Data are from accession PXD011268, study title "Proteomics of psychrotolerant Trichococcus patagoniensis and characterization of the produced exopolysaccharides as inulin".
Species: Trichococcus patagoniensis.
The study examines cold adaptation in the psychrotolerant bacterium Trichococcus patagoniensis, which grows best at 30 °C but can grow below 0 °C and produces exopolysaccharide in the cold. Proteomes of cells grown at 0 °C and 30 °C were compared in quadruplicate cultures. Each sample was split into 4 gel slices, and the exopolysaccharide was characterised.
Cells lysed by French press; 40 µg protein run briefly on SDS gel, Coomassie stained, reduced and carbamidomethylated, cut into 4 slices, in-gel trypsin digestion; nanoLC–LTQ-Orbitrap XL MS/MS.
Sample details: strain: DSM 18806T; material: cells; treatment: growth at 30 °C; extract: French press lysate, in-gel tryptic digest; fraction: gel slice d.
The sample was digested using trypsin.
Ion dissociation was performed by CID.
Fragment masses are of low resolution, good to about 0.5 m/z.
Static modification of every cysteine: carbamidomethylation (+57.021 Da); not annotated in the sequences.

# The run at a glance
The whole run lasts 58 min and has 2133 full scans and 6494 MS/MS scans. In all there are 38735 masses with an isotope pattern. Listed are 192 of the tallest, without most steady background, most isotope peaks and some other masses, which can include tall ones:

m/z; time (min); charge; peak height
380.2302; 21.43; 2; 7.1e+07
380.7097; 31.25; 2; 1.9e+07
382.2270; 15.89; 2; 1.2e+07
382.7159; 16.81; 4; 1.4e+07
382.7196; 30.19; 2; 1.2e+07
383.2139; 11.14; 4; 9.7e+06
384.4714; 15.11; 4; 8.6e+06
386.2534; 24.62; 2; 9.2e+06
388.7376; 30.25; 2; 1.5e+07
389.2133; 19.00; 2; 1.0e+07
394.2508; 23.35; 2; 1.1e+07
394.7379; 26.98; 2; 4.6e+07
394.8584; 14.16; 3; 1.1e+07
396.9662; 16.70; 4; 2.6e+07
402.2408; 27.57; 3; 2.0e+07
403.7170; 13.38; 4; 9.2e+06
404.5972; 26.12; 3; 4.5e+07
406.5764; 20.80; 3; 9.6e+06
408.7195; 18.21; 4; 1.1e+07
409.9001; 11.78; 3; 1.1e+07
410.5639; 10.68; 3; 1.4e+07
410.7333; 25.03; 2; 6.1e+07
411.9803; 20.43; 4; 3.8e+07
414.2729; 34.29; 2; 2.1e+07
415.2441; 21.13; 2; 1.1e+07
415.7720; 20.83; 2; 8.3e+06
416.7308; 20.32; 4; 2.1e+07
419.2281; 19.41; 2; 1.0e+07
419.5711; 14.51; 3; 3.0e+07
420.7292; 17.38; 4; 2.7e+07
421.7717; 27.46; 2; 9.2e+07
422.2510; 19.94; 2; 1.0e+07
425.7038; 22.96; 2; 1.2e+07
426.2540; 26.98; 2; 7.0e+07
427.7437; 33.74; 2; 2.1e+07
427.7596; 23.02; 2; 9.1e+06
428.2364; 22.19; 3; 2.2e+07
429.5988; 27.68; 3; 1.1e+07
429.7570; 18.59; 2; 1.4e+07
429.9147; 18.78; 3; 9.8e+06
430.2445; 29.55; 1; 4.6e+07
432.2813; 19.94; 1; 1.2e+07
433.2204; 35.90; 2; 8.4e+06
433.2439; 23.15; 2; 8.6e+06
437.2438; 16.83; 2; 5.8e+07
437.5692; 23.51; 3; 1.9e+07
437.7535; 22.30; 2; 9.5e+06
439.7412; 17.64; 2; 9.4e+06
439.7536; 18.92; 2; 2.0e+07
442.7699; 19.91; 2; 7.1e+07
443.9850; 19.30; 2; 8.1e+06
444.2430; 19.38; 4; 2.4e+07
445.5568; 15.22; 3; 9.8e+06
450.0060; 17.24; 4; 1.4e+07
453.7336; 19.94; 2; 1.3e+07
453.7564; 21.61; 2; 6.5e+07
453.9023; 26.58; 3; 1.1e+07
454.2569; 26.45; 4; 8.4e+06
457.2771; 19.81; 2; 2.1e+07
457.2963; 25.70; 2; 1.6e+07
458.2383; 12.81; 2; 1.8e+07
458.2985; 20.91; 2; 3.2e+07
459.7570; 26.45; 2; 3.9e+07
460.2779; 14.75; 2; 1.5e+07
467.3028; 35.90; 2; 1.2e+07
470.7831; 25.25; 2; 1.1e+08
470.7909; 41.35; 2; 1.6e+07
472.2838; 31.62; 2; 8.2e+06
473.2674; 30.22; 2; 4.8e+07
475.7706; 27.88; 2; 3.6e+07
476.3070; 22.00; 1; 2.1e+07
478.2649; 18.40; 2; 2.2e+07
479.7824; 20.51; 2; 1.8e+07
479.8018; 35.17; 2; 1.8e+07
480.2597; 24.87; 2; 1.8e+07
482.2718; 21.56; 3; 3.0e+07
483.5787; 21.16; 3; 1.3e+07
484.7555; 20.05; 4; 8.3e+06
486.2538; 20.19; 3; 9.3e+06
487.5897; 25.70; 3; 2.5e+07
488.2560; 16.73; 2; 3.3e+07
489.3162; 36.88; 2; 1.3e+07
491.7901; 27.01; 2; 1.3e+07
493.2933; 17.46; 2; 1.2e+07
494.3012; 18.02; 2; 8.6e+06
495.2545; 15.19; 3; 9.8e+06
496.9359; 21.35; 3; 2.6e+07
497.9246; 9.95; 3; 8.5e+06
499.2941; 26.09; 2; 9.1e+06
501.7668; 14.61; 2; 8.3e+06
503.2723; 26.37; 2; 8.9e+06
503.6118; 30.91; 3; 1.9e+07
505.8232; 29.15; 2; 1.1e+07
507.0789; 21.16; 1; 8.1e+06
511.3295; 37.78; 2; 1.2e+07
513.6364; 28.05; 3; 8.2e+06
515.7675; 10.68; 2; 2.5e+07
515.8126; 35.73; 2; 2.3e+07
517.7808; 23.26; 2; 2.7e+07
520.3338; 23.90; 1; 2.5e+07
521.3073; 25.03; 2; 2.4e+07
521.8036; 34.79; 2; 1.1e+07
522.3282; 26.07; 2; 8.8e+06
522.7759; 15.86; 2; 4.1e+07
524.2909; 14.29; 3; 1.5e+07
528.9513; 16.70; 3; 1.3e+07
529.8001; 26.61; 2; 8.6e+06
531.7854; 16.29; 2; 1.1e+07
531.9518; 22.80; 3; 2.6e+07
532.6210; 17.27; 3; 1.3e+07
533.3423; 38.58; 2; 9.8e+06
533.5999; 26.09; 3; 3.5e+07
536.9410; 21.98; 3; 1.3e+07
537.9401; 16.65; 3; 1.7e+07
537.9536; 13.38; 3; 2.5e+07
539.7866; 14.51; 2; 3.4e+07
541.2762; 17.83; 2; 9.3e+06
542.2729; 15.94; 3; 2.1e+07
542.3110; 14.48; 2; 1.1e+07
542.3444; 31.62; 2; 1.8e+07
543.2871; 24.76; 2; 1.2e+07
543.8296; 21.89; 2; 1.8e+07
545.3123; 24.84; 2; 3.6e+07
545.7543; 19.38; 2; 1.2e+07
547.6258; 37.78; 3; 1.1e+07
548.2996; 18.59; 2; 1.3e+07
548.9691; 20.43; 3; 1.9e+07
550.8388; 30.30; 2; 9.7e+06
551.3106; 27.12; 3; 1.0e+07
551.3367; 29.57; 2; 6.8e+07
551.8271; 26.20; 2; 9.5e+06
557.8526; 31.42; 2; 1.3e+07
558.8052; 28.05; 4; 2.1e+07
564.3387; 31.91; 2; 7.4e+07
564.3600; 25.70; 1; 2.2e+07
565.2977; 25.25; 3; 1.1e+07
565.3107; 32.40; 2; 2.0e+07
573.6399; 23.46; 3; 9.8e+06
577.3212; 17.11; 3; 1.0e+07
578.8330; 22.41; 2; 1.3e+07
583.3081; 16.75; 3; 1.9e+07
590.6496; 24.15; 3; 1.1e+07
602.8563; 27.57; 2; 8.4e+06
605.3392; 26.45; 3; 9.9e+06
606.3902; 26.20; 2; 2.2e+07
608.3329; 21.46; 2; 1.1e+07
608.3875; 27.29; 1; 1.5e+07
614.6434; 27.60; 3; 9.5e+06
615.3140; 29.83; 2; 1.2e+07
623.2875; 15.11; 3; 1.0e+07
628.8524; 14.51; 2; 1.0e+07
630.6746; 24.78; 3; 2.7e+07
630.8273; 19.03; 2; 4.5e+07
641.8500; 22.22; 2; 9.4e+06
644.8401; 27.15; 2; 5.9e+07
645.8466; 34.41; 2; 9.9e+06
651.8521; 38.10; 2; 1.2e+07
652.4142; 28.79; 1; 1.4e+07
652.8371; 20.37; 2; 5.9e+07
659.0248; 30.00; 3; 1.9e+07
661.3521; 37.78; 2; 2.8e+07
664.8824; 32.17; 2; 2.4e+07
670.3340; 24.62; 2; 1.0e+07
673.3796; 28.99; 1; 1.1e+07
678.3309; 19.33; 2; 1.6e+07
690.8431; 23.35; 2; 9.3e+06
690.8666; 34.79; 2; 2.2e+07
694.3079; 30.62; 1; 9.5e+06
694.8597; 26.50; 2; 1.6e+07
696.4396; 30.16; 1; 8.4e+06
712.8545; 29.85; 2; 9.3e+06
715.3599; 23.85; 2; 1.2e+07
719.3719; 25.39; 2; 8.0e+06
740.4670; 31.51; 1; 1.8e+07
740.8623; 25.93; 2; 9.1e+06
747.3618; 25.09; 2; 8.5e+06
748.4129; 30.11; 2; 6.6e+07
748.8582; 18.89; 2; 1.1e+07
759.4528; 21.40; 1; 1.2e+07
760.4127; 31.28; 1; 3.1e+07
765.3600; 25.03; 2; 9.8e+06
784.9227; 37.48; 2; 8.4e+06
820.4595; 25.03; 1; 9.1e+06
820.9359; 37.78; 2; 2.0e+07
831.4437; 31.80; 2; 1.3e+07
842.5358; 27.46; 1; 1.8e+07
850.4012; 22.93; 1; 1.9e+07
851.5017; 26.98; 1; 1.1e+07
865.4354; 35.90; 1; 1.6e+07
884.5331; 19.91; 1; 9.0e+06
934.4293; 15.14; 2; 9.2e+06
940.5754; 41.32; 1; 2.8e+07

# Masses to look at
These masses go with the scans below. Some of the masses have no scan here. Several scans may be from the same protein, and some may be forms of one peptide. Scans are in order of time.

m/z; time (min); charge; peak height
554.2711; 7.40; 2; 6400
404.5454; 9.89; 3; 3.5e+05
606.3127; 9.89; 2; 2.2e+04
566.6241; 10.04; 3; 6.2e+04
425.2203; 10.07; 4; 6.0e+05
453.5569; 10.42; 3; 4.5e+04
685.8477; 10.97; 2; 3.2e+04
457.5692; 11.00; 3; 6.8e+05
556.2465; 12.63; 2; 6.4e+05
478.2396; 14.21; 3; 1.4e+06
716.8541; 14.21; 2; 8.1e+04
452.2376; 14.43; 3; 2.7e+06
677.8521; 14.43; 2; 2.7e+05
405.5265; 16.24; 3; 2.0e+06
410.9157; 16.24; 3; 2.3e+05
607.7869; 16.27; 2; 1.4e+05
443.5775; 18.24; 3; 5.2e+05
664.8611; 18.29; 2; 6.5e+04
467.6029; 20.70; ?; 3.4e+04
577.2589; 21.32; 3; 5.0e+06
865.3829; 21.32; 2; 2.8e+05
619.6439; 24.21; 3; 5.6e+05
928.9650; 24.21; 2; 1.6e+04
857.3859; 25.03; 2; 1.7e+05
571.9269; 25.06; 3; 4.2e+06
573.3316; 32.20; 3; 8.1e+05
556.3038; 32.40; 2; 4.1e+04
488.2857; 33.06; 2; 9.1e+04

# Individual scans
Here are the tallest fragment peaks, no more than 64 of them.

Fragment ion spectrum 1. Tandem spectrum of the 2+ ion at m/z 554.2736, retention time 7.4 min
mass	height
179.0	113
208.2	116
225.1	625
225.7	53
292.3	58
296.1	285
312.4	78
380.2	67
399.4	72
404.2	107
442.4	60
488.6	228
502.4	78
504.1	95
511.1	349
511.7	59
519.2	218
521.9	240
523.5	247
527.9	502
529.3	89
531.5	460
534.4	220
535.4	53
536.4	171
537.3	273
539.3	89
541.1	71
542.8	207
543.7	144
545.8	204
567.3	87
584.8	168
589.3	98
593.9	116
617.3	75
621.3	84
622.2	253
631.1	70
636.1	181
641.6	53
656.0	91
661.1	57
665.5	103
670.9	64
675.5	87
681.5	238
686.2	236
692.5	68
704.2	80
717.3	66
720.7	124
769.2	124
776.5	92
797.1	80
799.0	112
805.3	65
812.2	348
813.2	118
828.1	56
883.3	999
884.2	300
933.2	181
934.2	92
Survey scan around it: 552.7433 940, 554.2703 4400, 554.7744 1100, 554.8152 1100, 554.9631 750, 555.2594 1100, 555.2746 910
Ranking:
1) SHAMNYTKR (confidence 99%)
Peak identities: 404.2 [y3] | 567.3 [y4] | 681.5 [y5] | 812.2 [y6] | 883.3 [y7] | 442.4 [y7 2+] | 511.1 [y8 2+] | 225.1 [b2] | 296.1 [b3] | 541.1 [b5] | 704.2 [b6] | 805.3 [b7] | 933.2 [b8] | 686.2 [b6-H2O] | 813.2 [y6 M+1] | 884.2 [y7 M+1] | 934.2 [b8 M+1]

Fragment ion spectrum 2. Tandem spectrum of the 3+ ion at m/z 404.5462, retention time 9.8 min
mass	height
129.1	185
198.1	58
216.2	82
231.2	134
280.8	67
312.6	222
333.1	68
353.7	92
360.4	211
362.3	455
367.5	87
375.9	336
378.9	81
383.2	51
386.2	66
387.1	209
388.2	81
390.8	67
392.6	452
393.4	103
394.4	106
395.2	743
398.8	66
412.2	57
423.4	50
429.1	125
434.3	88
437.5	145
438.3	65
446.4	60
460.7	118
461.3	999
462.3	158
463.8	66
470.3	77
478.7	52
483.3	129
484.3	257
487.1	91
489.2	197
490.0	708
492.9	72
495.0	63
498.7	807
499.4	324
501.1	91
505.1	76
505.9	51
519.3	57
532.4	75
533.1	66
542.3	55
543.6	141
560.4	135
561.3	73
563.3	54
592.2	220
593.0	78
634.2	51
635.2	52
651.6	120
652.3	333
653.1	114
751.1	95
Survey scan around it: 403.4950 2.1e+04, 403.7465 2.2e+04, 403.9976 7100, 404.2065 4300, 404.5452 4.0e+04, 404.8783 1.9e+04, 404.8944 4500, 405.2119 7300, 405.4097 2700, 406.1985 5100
Ranking:
1) SKECFVTGRK (confidence 99%)
Peak identities: 360.4 [y3] | 461.3 [y4] | 560.4 [y5] | 280.8 [y5 2+] | 434.3 [y7 2+] | 498.7 [y8 2+] | 216.2 [b2] | 652.3 [b5] | 129.1 [y1-H2O] | 375.9 [y9 3+ or b6 2+] | 462.3 [y4 M+1] | 653.1 [b5 M+1]

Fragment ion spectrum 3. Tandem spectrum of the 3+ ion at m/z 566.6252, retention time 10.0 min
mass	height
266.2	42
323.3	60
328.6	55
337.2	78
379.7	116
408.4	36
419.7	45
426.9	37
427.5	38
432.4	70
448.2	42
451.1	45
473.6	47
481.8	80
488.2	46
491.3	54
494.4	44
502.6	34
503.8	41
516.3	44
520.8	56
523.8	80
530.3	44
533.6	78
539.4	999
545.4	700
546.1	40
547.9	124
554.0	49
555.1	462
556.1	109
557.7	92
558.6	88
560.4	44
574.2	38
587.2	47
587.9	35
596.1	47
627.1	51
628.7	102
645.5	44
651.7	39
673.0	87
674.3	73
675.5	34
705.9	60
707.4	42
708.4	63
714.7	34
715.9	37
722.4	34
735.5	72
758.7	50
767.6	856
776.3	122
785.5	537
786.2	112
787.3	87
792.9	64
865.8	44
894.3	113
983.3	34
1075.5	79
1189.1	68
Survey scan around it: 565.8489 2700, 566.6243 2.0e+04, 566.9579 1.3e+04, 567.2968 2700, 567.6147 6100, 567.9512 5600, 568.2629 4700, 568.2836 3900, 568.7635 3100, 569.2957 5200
Ranking:
1) NGRVM(+15.99)VICENPKHK (confidence 99%)
Peak identities: 574.2 [b5] | 673.0 [b6] | 786.2 [b7] | 473.6 [b8 2+] | 776.3 [b13 2+] | 894.3 [y7-H2O] | 767.6 [b13-H2O 2+ or b13-NH3 2+]

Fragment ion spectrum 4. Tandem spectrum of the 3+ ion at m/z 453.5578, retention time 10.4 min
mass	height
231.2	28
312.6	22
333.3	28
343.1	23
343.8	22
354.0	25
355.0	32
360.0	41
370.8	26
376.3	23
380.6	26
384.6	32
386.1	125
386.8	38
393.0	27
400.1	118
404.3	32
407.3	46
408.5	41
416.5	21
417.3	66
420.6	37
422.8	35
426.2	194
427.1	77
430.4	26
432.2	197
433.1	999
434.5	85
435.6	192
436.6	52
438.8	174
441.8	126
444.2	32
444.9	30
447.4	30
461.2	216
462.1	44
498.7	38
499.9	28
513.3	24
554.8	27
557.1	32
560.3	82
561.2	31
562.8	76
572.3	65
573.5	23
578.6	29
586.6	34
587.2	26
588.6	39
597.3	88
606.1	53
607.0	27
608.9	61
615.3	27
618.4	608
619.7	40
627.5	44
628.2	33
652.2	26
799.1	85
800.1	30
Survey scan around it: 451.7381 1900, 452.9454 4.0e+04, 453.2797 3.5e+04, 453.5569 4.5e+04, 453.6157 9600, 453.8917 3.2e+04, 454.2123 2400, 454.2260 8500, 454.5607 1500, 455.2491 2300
Compared with scan 2, the neutral mass is about 147.03 Da heavier. Recurring here: scan 2's y3, y4, y5 and y7 2+. Moved by the same mass: that scan's b5 to 799.1 (b6 here).
Ranking:
1) M(+15.99)SKECFVTGRK (confidence 99%)
Peak identities: 360.0 [y3] | 461.2 [y4] | 560.3 [y5] | 434.5 [y7 2+] | 652.2 [b5] | 799.1 [b6] | 400.1 [b6 2+] | 597.3 [y10-H2O 2+] | 462.1 [y4 M+1] | 561.2 [y5 M+1] | 800.1 [b6 M+1]

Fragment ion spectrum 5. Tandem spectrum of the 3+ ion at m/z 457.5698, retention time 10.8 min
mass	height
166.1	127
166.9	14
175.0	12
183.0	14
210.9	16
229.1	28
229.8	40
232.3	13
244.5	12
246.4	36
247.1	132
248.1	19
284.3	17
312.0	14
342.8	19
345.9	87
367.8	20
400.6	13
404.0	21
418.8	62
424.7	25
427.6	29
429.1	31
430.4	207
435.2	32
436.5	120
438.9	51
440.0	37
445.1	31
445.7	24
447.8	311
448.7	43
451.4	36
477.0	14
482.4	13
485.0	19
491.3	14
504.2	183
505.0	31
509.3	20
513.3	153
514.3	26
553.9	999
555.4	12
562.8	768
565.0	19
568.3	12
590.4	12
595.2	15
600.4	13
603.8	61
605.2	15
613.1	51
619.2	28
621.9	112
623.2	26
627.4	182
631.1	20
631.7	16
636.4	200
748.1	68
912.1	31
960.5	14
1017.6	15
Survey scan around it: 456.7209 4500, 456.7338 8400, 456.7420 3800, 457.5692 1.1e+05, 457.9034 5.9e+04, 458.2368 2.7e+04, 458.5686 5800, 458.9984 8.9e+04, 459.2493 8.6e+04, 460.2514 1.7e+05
Ranking:
1) VM(+15.99)VICENPKHK (confidence 99%)
Peak identities: 509.3 [y4] | 623.2 [y5] | 513.3 [y8 2+] | 562.8 [y9 2+] | 636.4 [y10 2+] | 247.1 [b2] | 345.9 [b3] | 619.2 [b5] | 748.1 [b6] | 447.8 [y7-H2O 2+] | 504.2 [y8-H2O 2+] | 553.9 [y9-H2O 2+] | 627.4 [y10-H2O 2+] | 603.8 [b10-H2O 2+]

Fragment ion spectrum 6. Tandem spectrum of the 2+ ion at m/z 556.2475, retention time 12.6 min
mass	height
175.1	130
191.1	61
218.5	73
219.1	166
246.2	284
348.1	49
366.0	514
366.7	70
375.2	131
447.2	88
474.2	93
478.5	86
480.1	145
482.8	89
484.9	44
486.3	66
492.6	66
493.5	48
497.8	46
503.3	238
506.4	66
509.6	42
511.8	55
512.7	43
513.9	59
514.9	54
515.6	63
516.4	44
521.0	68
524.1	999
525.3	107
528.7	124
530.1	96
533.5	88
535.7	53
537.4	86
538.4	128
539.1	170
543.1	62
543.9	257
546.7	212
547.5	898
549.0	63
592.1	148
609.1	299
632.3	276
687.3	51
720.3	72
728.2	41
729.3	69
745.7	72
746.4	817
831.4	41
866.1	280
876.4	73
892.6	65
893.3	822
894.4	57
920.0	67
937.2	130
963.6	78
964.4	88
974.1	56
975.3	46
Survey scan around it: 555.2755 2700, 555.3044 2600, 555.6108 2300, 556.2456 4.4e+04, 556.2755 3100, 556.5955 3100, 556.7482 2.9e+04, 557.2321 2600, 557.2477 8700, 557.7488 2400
Ranking:
1) M(+15.99)AFNEQEAR (confidence 99%)
Peak identities: 175.1 [y1] | 246.2 [y2] | 375.2 [y3] | 503.3 [y4] | 632.3 [y5] | 746.4 [y6] | 893.3 [y7] | 447.2 [y7 2+] | 964.4 [y8] | 482.8 [y8 2+] | 219.1 [b2] | 366.0 [b3] | 480.1 [b4] | 609.1 [b5] | 866.1 [b7] | 937.2 [b8] | 486.3 [y4-NH3] | 728.2 [y6-H2O] | 729.3 [y6-NH3] | 876.4 [y7-NH3] | 348.1 [b3-H2O] | 592.1 [b5-NH3] | 720.3 [b6-NH3] | 191.1 [a2] | 547.5 [p-H2O 2+] | 894.4 [y7 M+1]

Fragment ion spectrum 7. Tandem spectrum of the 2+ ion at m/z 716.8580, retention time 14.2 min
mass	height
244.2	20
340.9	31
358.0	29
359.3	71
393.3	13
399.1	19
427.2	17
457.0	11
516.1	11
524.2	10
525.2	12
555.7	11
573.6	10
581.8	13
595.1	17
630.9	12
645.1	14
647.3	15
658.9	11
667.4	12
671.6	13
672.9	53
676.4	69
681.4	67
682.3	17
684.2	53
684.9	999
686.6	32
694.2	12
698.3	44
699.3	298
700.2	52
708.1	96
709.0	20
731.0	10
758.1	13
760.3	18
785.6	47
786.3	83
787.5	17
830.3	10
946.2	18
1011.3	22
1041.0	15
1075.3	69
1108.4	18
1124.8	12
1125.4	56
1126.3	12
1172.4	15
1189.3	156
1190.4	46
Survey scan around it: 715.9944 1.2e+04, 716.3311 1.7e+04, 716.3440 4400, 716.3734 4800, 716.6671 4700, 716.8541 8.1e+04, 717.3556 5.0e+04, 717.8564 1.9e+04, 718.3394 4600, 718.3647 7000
Ranking:
1) NGRVM(+15.99)VICENPK (confidence 99%)
Peak identities: 244.2 [y2] | 358.0 [y3] | 672.9 [b6] | 786.3 [b7] | 1075.3 [b9] | 1189.3 [b10] | 340.9 [y3-NH3] | 787.5 [b7 M+1] | 1190.4 [b10 M+1]

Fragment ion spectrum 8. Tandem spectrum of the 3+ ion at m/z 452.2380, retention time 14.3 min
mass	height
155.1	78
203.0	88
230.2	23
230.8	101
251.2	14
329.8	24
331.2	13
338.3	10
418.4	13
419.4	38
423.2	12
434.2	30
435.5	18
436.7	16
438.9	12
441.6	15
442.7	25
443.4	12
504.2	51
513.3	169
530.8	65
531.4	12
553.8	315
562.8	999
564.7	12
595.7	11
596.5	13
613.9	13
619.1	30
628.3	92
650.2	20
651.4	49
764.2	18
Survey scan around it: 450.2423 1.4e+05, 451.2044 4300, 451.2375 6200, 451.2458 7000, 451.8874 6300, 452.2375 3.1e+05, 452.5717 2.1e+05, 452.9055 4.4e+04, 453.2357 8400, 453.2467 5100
Relative to scan 5, this peptide measures about 16.00 Da lighter. Recurring here: scan 5's y8 2+ and y9 2+. Moved by the same mass, divided by the ion's charge: scan 5's b2 to 230.8, y10 2+ to 628.3.
Ranking:
1) VMVICENPKHK (confidence 90%)
Peak identities: 513.3 [y8 2+] | 562.8 [y9 2+] | 628.3 [y10 2+] | 419.4 [y10 3+] | 230.8 [b2] | 504.2 [y8-H2O 2+] | 553.8 [y9-H2O 2+] | 203.0 [a2 or y5-NH3 3+]

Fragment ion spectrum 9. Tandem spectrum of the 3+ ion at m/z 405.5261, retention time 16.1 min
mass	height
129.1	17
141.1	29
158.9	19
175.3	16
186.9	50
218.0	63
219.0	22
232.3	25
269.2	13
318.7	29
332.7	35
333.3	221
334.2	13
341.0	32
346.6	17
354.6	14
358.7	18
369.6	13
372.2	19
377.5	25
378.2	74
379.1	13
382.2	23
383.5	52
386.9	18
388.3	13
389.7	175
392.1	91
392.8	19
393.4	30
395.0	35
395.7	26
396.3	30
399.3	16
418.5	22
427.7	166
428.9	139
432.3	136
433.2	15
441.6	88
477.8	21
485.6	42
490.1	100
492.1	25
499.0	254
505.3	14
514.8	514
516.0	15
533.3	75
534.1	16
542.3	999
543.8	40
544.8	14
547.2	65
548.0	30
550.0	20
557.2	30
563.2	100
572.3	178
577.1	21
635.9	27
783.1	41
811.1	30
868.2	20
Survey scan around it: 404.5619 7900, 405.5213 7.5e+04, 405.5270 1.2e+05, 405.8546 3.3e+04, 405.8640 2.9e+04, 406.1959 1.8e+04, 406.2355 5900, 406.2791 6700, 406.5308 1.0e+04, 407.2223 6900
Ranking:
1) MSKECFVTGR (confidence 99%)
Peak identities: 232.3 [y2] | 333.3 [y3] | 432.3 [y4] | 499.0 [y8 2+] | 542.3 [y9 2+] | 318.7 [b5 2+] | 392.1 [b6 2+] | 441.6 [b7 2+] | 490.1 [y8-H2O 2+] | 433.2 [y4 M+1]

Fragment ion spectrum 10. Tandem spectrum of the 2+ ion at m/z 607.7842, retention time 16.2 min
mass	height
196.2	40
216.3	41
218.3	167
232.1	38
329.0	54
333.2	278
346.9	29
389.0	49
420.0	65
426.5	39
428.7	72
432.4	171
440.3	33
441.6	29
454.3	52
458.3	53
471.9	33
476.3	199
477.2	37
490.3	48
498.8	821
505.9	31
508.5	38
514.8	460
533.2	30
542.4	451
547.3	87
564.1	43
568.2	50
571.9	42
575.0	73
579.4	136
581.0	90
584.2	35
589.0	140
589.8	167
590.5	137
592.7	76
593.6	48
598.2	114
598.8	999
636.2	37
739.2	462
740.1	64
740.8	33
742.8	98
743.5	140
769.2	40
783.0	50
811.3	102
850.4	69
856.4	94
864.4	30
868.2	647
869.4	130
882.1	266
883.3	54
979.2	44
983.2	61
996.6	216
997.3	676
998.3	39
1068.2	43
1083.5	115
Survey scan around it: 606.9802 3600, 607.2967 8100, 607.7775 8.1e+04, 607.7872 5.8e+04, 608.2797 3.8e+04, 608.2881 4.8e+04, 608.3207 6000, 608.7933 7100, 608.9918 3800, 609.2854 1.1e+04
Same neutral mass as scan 9, at another charge and at about the same time. Shared peaks include scan 9's y2, y3, y4, y8 2+ and y9 2+.
Ranking:
1) MSKECFVTGR (confidence 90%)
Peak identities: 232.1 [y2] | 333.2 [y3] | 432.4 [y4] | 579.4 [y5] | 739.2 [y6] | 868.2 [y7] | 996.6 [y8] | 498.8 [y8 2+] | 1083.5 [y9] | 542.4 [y9 2+] | 476.3 [b4] | 636.2 [b5] | 850.4 [y7-H2O] | 458.3 [b4-H2O] | 864.4 [b7-H2O] | 598.8 [p-H2O 2+] | 477.2 [b4 M+1] | 740.1 [y6 M+1] | 869.4 [y7 M+1]

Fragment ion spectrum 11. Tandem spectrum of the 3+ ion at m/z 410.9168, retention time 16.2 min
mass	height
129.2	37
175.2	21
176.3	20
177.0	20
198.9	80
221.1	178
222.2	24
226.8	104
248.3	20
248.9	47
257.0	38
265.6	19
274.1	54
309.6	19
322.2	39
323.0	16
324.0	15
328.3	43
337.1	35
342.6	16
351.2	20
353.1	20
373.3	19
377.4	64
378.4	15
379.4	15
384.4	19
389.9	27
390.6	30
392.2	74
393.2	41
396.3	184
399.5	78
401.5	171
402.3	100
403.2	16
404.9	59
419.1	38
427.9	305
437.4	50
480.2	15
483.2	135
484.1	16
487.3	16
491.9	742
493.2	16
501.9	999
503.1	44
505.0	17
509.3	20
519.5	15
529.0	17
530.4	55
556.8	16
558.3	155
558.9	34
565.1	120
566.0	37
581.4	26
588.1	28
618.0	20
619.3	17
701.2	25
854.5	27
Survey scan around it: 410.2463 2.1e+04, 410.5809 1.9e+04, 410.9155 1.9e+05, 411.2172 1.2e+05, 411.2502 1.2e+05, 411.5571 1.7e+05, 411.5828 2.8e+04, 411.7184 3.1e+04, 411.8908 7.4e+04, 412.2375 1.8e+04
Ranking:
1) TFKPNLQKVR (confidence 99%)
Peak identities: 175.2 [y1] | 274.1 [y2] | 530.4 [y4] | 322.2 [y5 2+] | 854.5 [y7] | 427.9 [y7 2+] | 491.9 [y8 2+] | 565.1 [y9 2+] | 221.1 [a2]

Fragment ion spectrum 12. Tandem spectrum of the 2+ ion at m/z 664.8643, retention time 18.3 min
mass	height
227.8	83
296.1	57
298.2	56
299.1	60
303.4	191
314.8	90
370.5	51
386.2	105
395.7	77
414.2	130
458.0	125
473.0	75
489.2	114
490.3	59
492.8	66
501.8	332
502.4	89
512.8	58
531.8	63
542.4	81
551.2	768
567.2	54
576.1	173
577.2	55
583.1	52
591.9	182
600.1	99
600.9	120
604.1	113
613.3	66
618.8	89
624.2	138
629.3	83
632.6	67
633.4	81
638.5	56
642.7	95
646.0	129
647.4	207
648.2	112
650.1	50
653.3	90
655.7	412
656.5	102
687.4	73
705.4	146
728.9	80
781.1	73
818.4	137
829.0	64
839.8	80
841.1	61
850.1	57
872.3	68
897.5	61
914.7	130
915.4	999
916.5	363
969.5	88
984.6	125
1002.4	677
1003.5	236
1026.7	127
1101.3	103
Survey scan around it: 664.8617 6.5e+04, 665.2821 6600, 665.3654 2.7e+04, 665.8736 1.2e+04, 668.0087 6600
Ranking:
1) AGVVSPITDADRK (confidence 99%)
Peak identities: 303.4 [y2] | 489.2 [y4] | 604.1 [y5] | 705.4 [y6] | 818.4 [y7] | 915.4 [y8] | 1002.4 [y9] | 501.8 [y9 2+] | 551.2 [y10 2+] | 600.9 [y11 2+] | 629.3 [y12 2+] | 414.2 [b5] | 624.2 [b7] | 1026.7 [b11] | 687.4 [y6-H2O] | 897.5 [y8-H2O] | 299.1 [a4] | 386.2 [a5] | 591.9 [b12 2+ or y11-H2O 2+] | 655.7 [p-H2O 2+] | 916.5 [y8 M+1] | 1003.5 [y9 M+1]

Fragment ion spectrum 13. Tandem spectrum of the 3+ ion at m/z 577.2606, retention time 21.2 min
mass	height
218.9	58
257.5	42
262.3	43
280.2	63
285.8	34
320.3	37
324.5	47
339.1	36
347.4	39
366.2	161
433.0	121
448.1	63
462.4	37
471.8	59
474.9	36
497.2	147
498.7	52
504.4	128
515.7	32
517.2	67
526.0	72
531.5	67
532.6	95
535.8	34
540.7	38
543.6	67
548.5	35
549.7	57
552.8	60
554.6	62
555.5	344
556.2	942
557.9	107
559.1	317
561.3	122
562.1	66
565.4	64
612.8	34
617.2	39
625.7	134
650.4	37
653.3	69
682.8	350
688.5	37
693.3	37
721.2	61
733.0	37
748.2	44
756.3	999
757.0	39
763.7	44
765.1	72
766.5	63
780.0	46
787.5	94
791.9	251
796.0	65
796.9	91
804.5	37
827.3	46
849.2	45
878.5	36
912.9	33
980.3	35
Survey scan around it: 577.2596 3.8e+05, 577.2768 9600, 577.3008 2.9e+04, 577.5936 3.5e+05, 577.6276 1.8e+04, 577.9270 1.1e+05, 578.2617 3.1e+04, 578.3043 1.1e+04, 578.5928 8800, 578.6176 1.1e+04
Relative to scan 6, the neutral mass is about 618.28 Da heavier. Shared peaks include scan 6's b3. Shifted by that mass, divided by the ion's charge: scan 6's y7 2+ to 756.3 (y12 2+ here), y8 2+ to 791.9 (y13 2+ here).
Ranking:
1) M(+15.99)AFNEQEAREGFER (confidence 99%)
Peak identities: 433.0 [y7 2+] | 497.2 [y8 2+] | 561.3 [y9 2+] | 625.7 [y10 2+] | 682.8 [y11 2+] | 756.3 [y12 2+] | 791.9 [y13 2+] | 366.2 [b3]

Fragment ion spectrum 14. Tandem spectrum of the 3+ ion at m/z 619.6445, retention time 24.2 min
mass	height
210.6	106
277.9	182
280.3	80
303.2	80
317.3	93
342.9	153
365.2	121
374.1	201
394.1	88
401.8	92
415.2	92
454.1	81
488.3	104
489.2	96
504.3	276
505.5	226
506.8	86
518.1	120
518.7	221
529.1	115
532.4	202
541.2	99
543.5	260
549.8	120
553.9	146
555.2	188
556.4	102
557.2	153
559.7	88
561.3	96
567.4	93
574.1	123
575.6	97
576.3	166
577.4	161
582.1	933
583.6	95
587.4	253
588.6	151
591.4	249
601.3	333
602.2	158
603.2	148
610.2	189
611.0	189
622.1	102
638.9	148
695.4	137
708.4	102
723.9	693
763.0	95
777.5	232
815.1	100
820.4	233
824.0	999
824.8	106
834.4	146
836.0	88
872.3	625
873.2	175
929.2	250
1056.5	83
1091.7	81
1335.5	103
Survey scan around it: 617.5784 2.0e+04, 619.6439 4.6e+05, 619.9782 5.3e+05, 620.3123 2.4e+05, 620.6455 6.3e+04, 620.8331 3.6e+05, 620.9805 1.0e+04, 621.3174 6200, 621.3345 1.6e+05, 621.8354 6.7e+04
Ranking:
1) IPTVGVYAQEDEGSVHR (confidence 99%)
Peak identities: 555.2 [y5] | 342.9 [y6 2+] | 1056.5 [y9] | 529.1 [y9 2+] | 695.4 [y12 2+] | 824.0 [y15 2+] | 549.8 [y15 3+] | 872.3 [y16 2+] | 582.1 [y16 3+] | 567.4 [b6] | 587.4 [b11 2+] | 723.9 [y13 2+ or b14 2+]

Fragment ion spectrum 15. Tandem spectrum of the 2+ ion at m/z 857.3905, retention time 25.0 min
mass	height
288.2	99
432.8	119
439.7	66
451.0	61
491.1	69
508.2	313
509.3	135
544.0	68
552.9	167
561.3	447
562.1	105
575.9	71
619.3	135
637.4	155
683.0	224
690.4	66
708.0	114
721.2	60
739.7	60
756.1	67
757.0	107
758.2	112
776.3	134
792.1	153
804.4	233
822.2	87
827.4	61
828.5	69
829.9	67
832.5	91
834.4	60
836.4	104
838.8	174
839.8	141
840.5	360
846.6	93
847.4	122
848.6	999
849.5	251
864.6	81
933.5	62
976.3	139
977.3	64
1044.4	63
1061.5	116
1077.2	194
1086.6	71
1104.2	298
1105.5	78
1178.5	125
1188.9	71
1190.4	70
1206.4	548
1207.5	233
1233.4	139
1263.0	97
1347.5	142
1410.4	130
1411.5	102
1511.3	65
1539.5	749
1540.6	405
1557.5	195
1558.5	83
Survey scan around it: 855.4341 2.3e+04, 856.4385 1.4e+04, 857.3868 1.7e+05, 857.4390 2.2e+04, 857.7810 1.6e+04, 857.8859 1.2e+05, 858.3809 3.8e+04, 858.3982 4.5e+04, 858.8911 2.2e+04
Against scan 13, this peptide measures about 15.99 Da lighter. Recurring here: scan 13's y7 2+, y9 2+, y11 2+, y12 2+ and y13 2+.
Ranking:
1) MAFNEQEAREGFER (confidence 99%)
Peak identities: 451.0 [y3] | 508.2 [y4] | 637.4 [y5] | 864.6 [y7] | 432.8 [y7 2+] | 561.3 [y9 2+] | 683.0 [y11 2+] | 756.1 [y12 2+] | 792.1 [y13 2+] | 721.2 [b6] | 1077.2 [b9] | 1206.4 [b10] | 1410.4 [b12] | 1539.5 [b13] | 491.1 [y4-NH3] | 619.3 [y5-H2O] | 776.3 [y6-NH3] | 847.4 [y7-NH3] | 976.3 [y8-NH3] | 1233.4 [y10-NH3] | 1347.5 [y11-NH3] | 575.9 [b5-NH3] | 1178.5 [a10] | 848.6 [p-H2O 2+] | 509.3 [y4 M+1] | 977.3 [y8-NH3 M+1] | 1207.5 [b10 M+1] | 1411.5 [b12 M+1] | 1540.6 [b13 M+1]

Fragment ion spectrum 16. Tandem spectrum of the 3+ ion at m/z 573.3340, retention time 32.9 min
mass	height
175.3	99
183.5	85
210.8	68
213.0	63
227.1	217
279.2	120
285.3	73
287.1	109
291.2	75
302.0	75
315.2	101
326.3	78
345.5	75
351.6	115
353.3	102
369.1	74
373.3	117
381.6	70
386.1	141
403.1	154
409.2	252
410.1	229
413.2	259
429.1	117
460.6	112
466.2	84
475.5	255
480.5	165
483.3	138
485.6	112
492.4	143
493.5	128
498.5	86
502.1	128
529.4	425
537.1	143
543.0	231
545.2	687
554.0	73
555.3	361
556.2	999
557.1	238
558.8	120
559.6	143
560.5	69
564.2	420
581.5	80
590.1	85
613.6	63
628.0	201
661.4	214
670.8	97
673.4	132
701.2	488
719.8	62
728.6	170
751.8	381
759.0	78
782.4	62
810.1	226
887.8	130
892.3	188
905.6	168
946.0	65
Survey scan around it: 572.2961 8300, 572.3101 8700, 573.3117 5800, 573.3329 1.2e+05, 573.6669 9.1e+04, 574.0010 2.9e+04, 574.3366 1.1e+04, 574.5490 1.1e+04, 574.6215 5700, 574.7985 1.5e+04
Ranking: no peptide assigned

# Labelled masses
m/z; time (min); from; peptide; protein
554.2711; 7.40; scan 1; SHAMNYTKR; rpmB
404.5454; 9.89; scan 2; SKECFVTGRK; rpmB
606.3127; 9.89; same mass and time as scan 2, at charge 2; SKECFVTGRK; rpmB
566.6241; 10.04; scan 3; NGRVM(+15.99)VICENPKHK; rpmJ
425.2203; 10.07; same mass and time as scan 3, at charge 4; NGRVM(+15.99)VICENPKHK; rpmJ
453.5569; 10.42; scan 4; M(+15.99)SKECFVTGRK; rpmB
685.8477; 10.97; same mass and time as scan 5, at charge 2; VM(+15.99)VICENPKHK; rpmJ
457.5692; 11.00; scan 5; VM(+15.99)VICENPKHK; rpmJ
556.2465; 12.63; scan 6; M(+15.99)AFNEQEAR; Pyruvate carboxylase (A0A2T5IMW3)
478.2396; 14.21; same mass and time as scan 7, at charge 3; NGRVM(+15.99)VICENPK; rpmJ
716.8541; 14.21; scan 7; NGRVM(+15.99)VICENPK; rpmJ
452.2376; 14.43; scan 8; VMVICENPKHK; rpmJ
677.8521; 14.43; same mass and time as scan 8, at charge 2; VMVICENPKHK; rpmJ
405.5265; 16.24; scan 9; MSKECFVTGR; rpmB
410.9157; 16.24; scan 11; TFKPNLQKVR; rpmB
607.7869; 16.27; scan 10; MSKECFVTGR; rpmB
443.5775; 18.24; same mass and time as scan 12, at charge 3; AGVVSPITDADRK; P-type Ca(2+) transporter (A0A2T5IMW7)
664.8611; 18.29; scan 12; AGVVSPITDADRK; P-type Ca(2+) transporter (A0A2T5IMW7)
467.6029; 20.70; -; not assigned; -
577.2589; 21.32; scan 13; M(+15.99)AFNEQEAREGFER; Pyruvate carboxylase (A0A2T5IMW3)
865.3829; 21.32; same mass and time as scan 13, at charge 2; M(+15.99)AFNEQEAREGFER; Pyruvate carboxylase (A0A2T5IMW3)
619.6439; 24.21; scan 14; IPTVGVYAQEDEGSVHR; Pyruvate carboxylase (A0A2T5IMW3)
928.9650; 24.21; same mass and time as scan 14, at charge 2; IPTVGVYAQEDEGSVHR; Pyruvate carboxylase (A0A2T5IMW3)
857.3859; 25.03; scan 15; MAFNEQEAREGFER; Pyruvate carboxylase (A0A2T5IMW3)
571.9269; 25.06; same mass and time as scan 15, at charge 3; MAFNEQEAREGFER; Pyruvate carboxylase (A0A2T5IMW3)
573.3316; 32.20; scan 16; not assigned; -
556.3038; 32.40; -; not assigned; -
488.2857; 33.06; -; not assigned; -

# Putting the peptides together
- Scans 1, 2, 4, 9, 10 and 11: 5 peptides of Large ribosomal subunit protein bL28 (rpmB, A0A2T5IAH3). These scans cover residues 1-11 and 19-37 of its 62 residues.
- Scans 3, 5, 7 and 8: 3 peptides of Large ribosomal subunit protein bL36 (rpmJ, A0A2T5IP80). These scans cover residues 20-33 of its 37 residues.
- Scans 6, 13, 14 and 15: 3 peptides of Pyruvate carboxylase (C8U37_10548, A0A2T5IMW3). These scans cover residues 25-41 and 170-183 of its 1143 residues.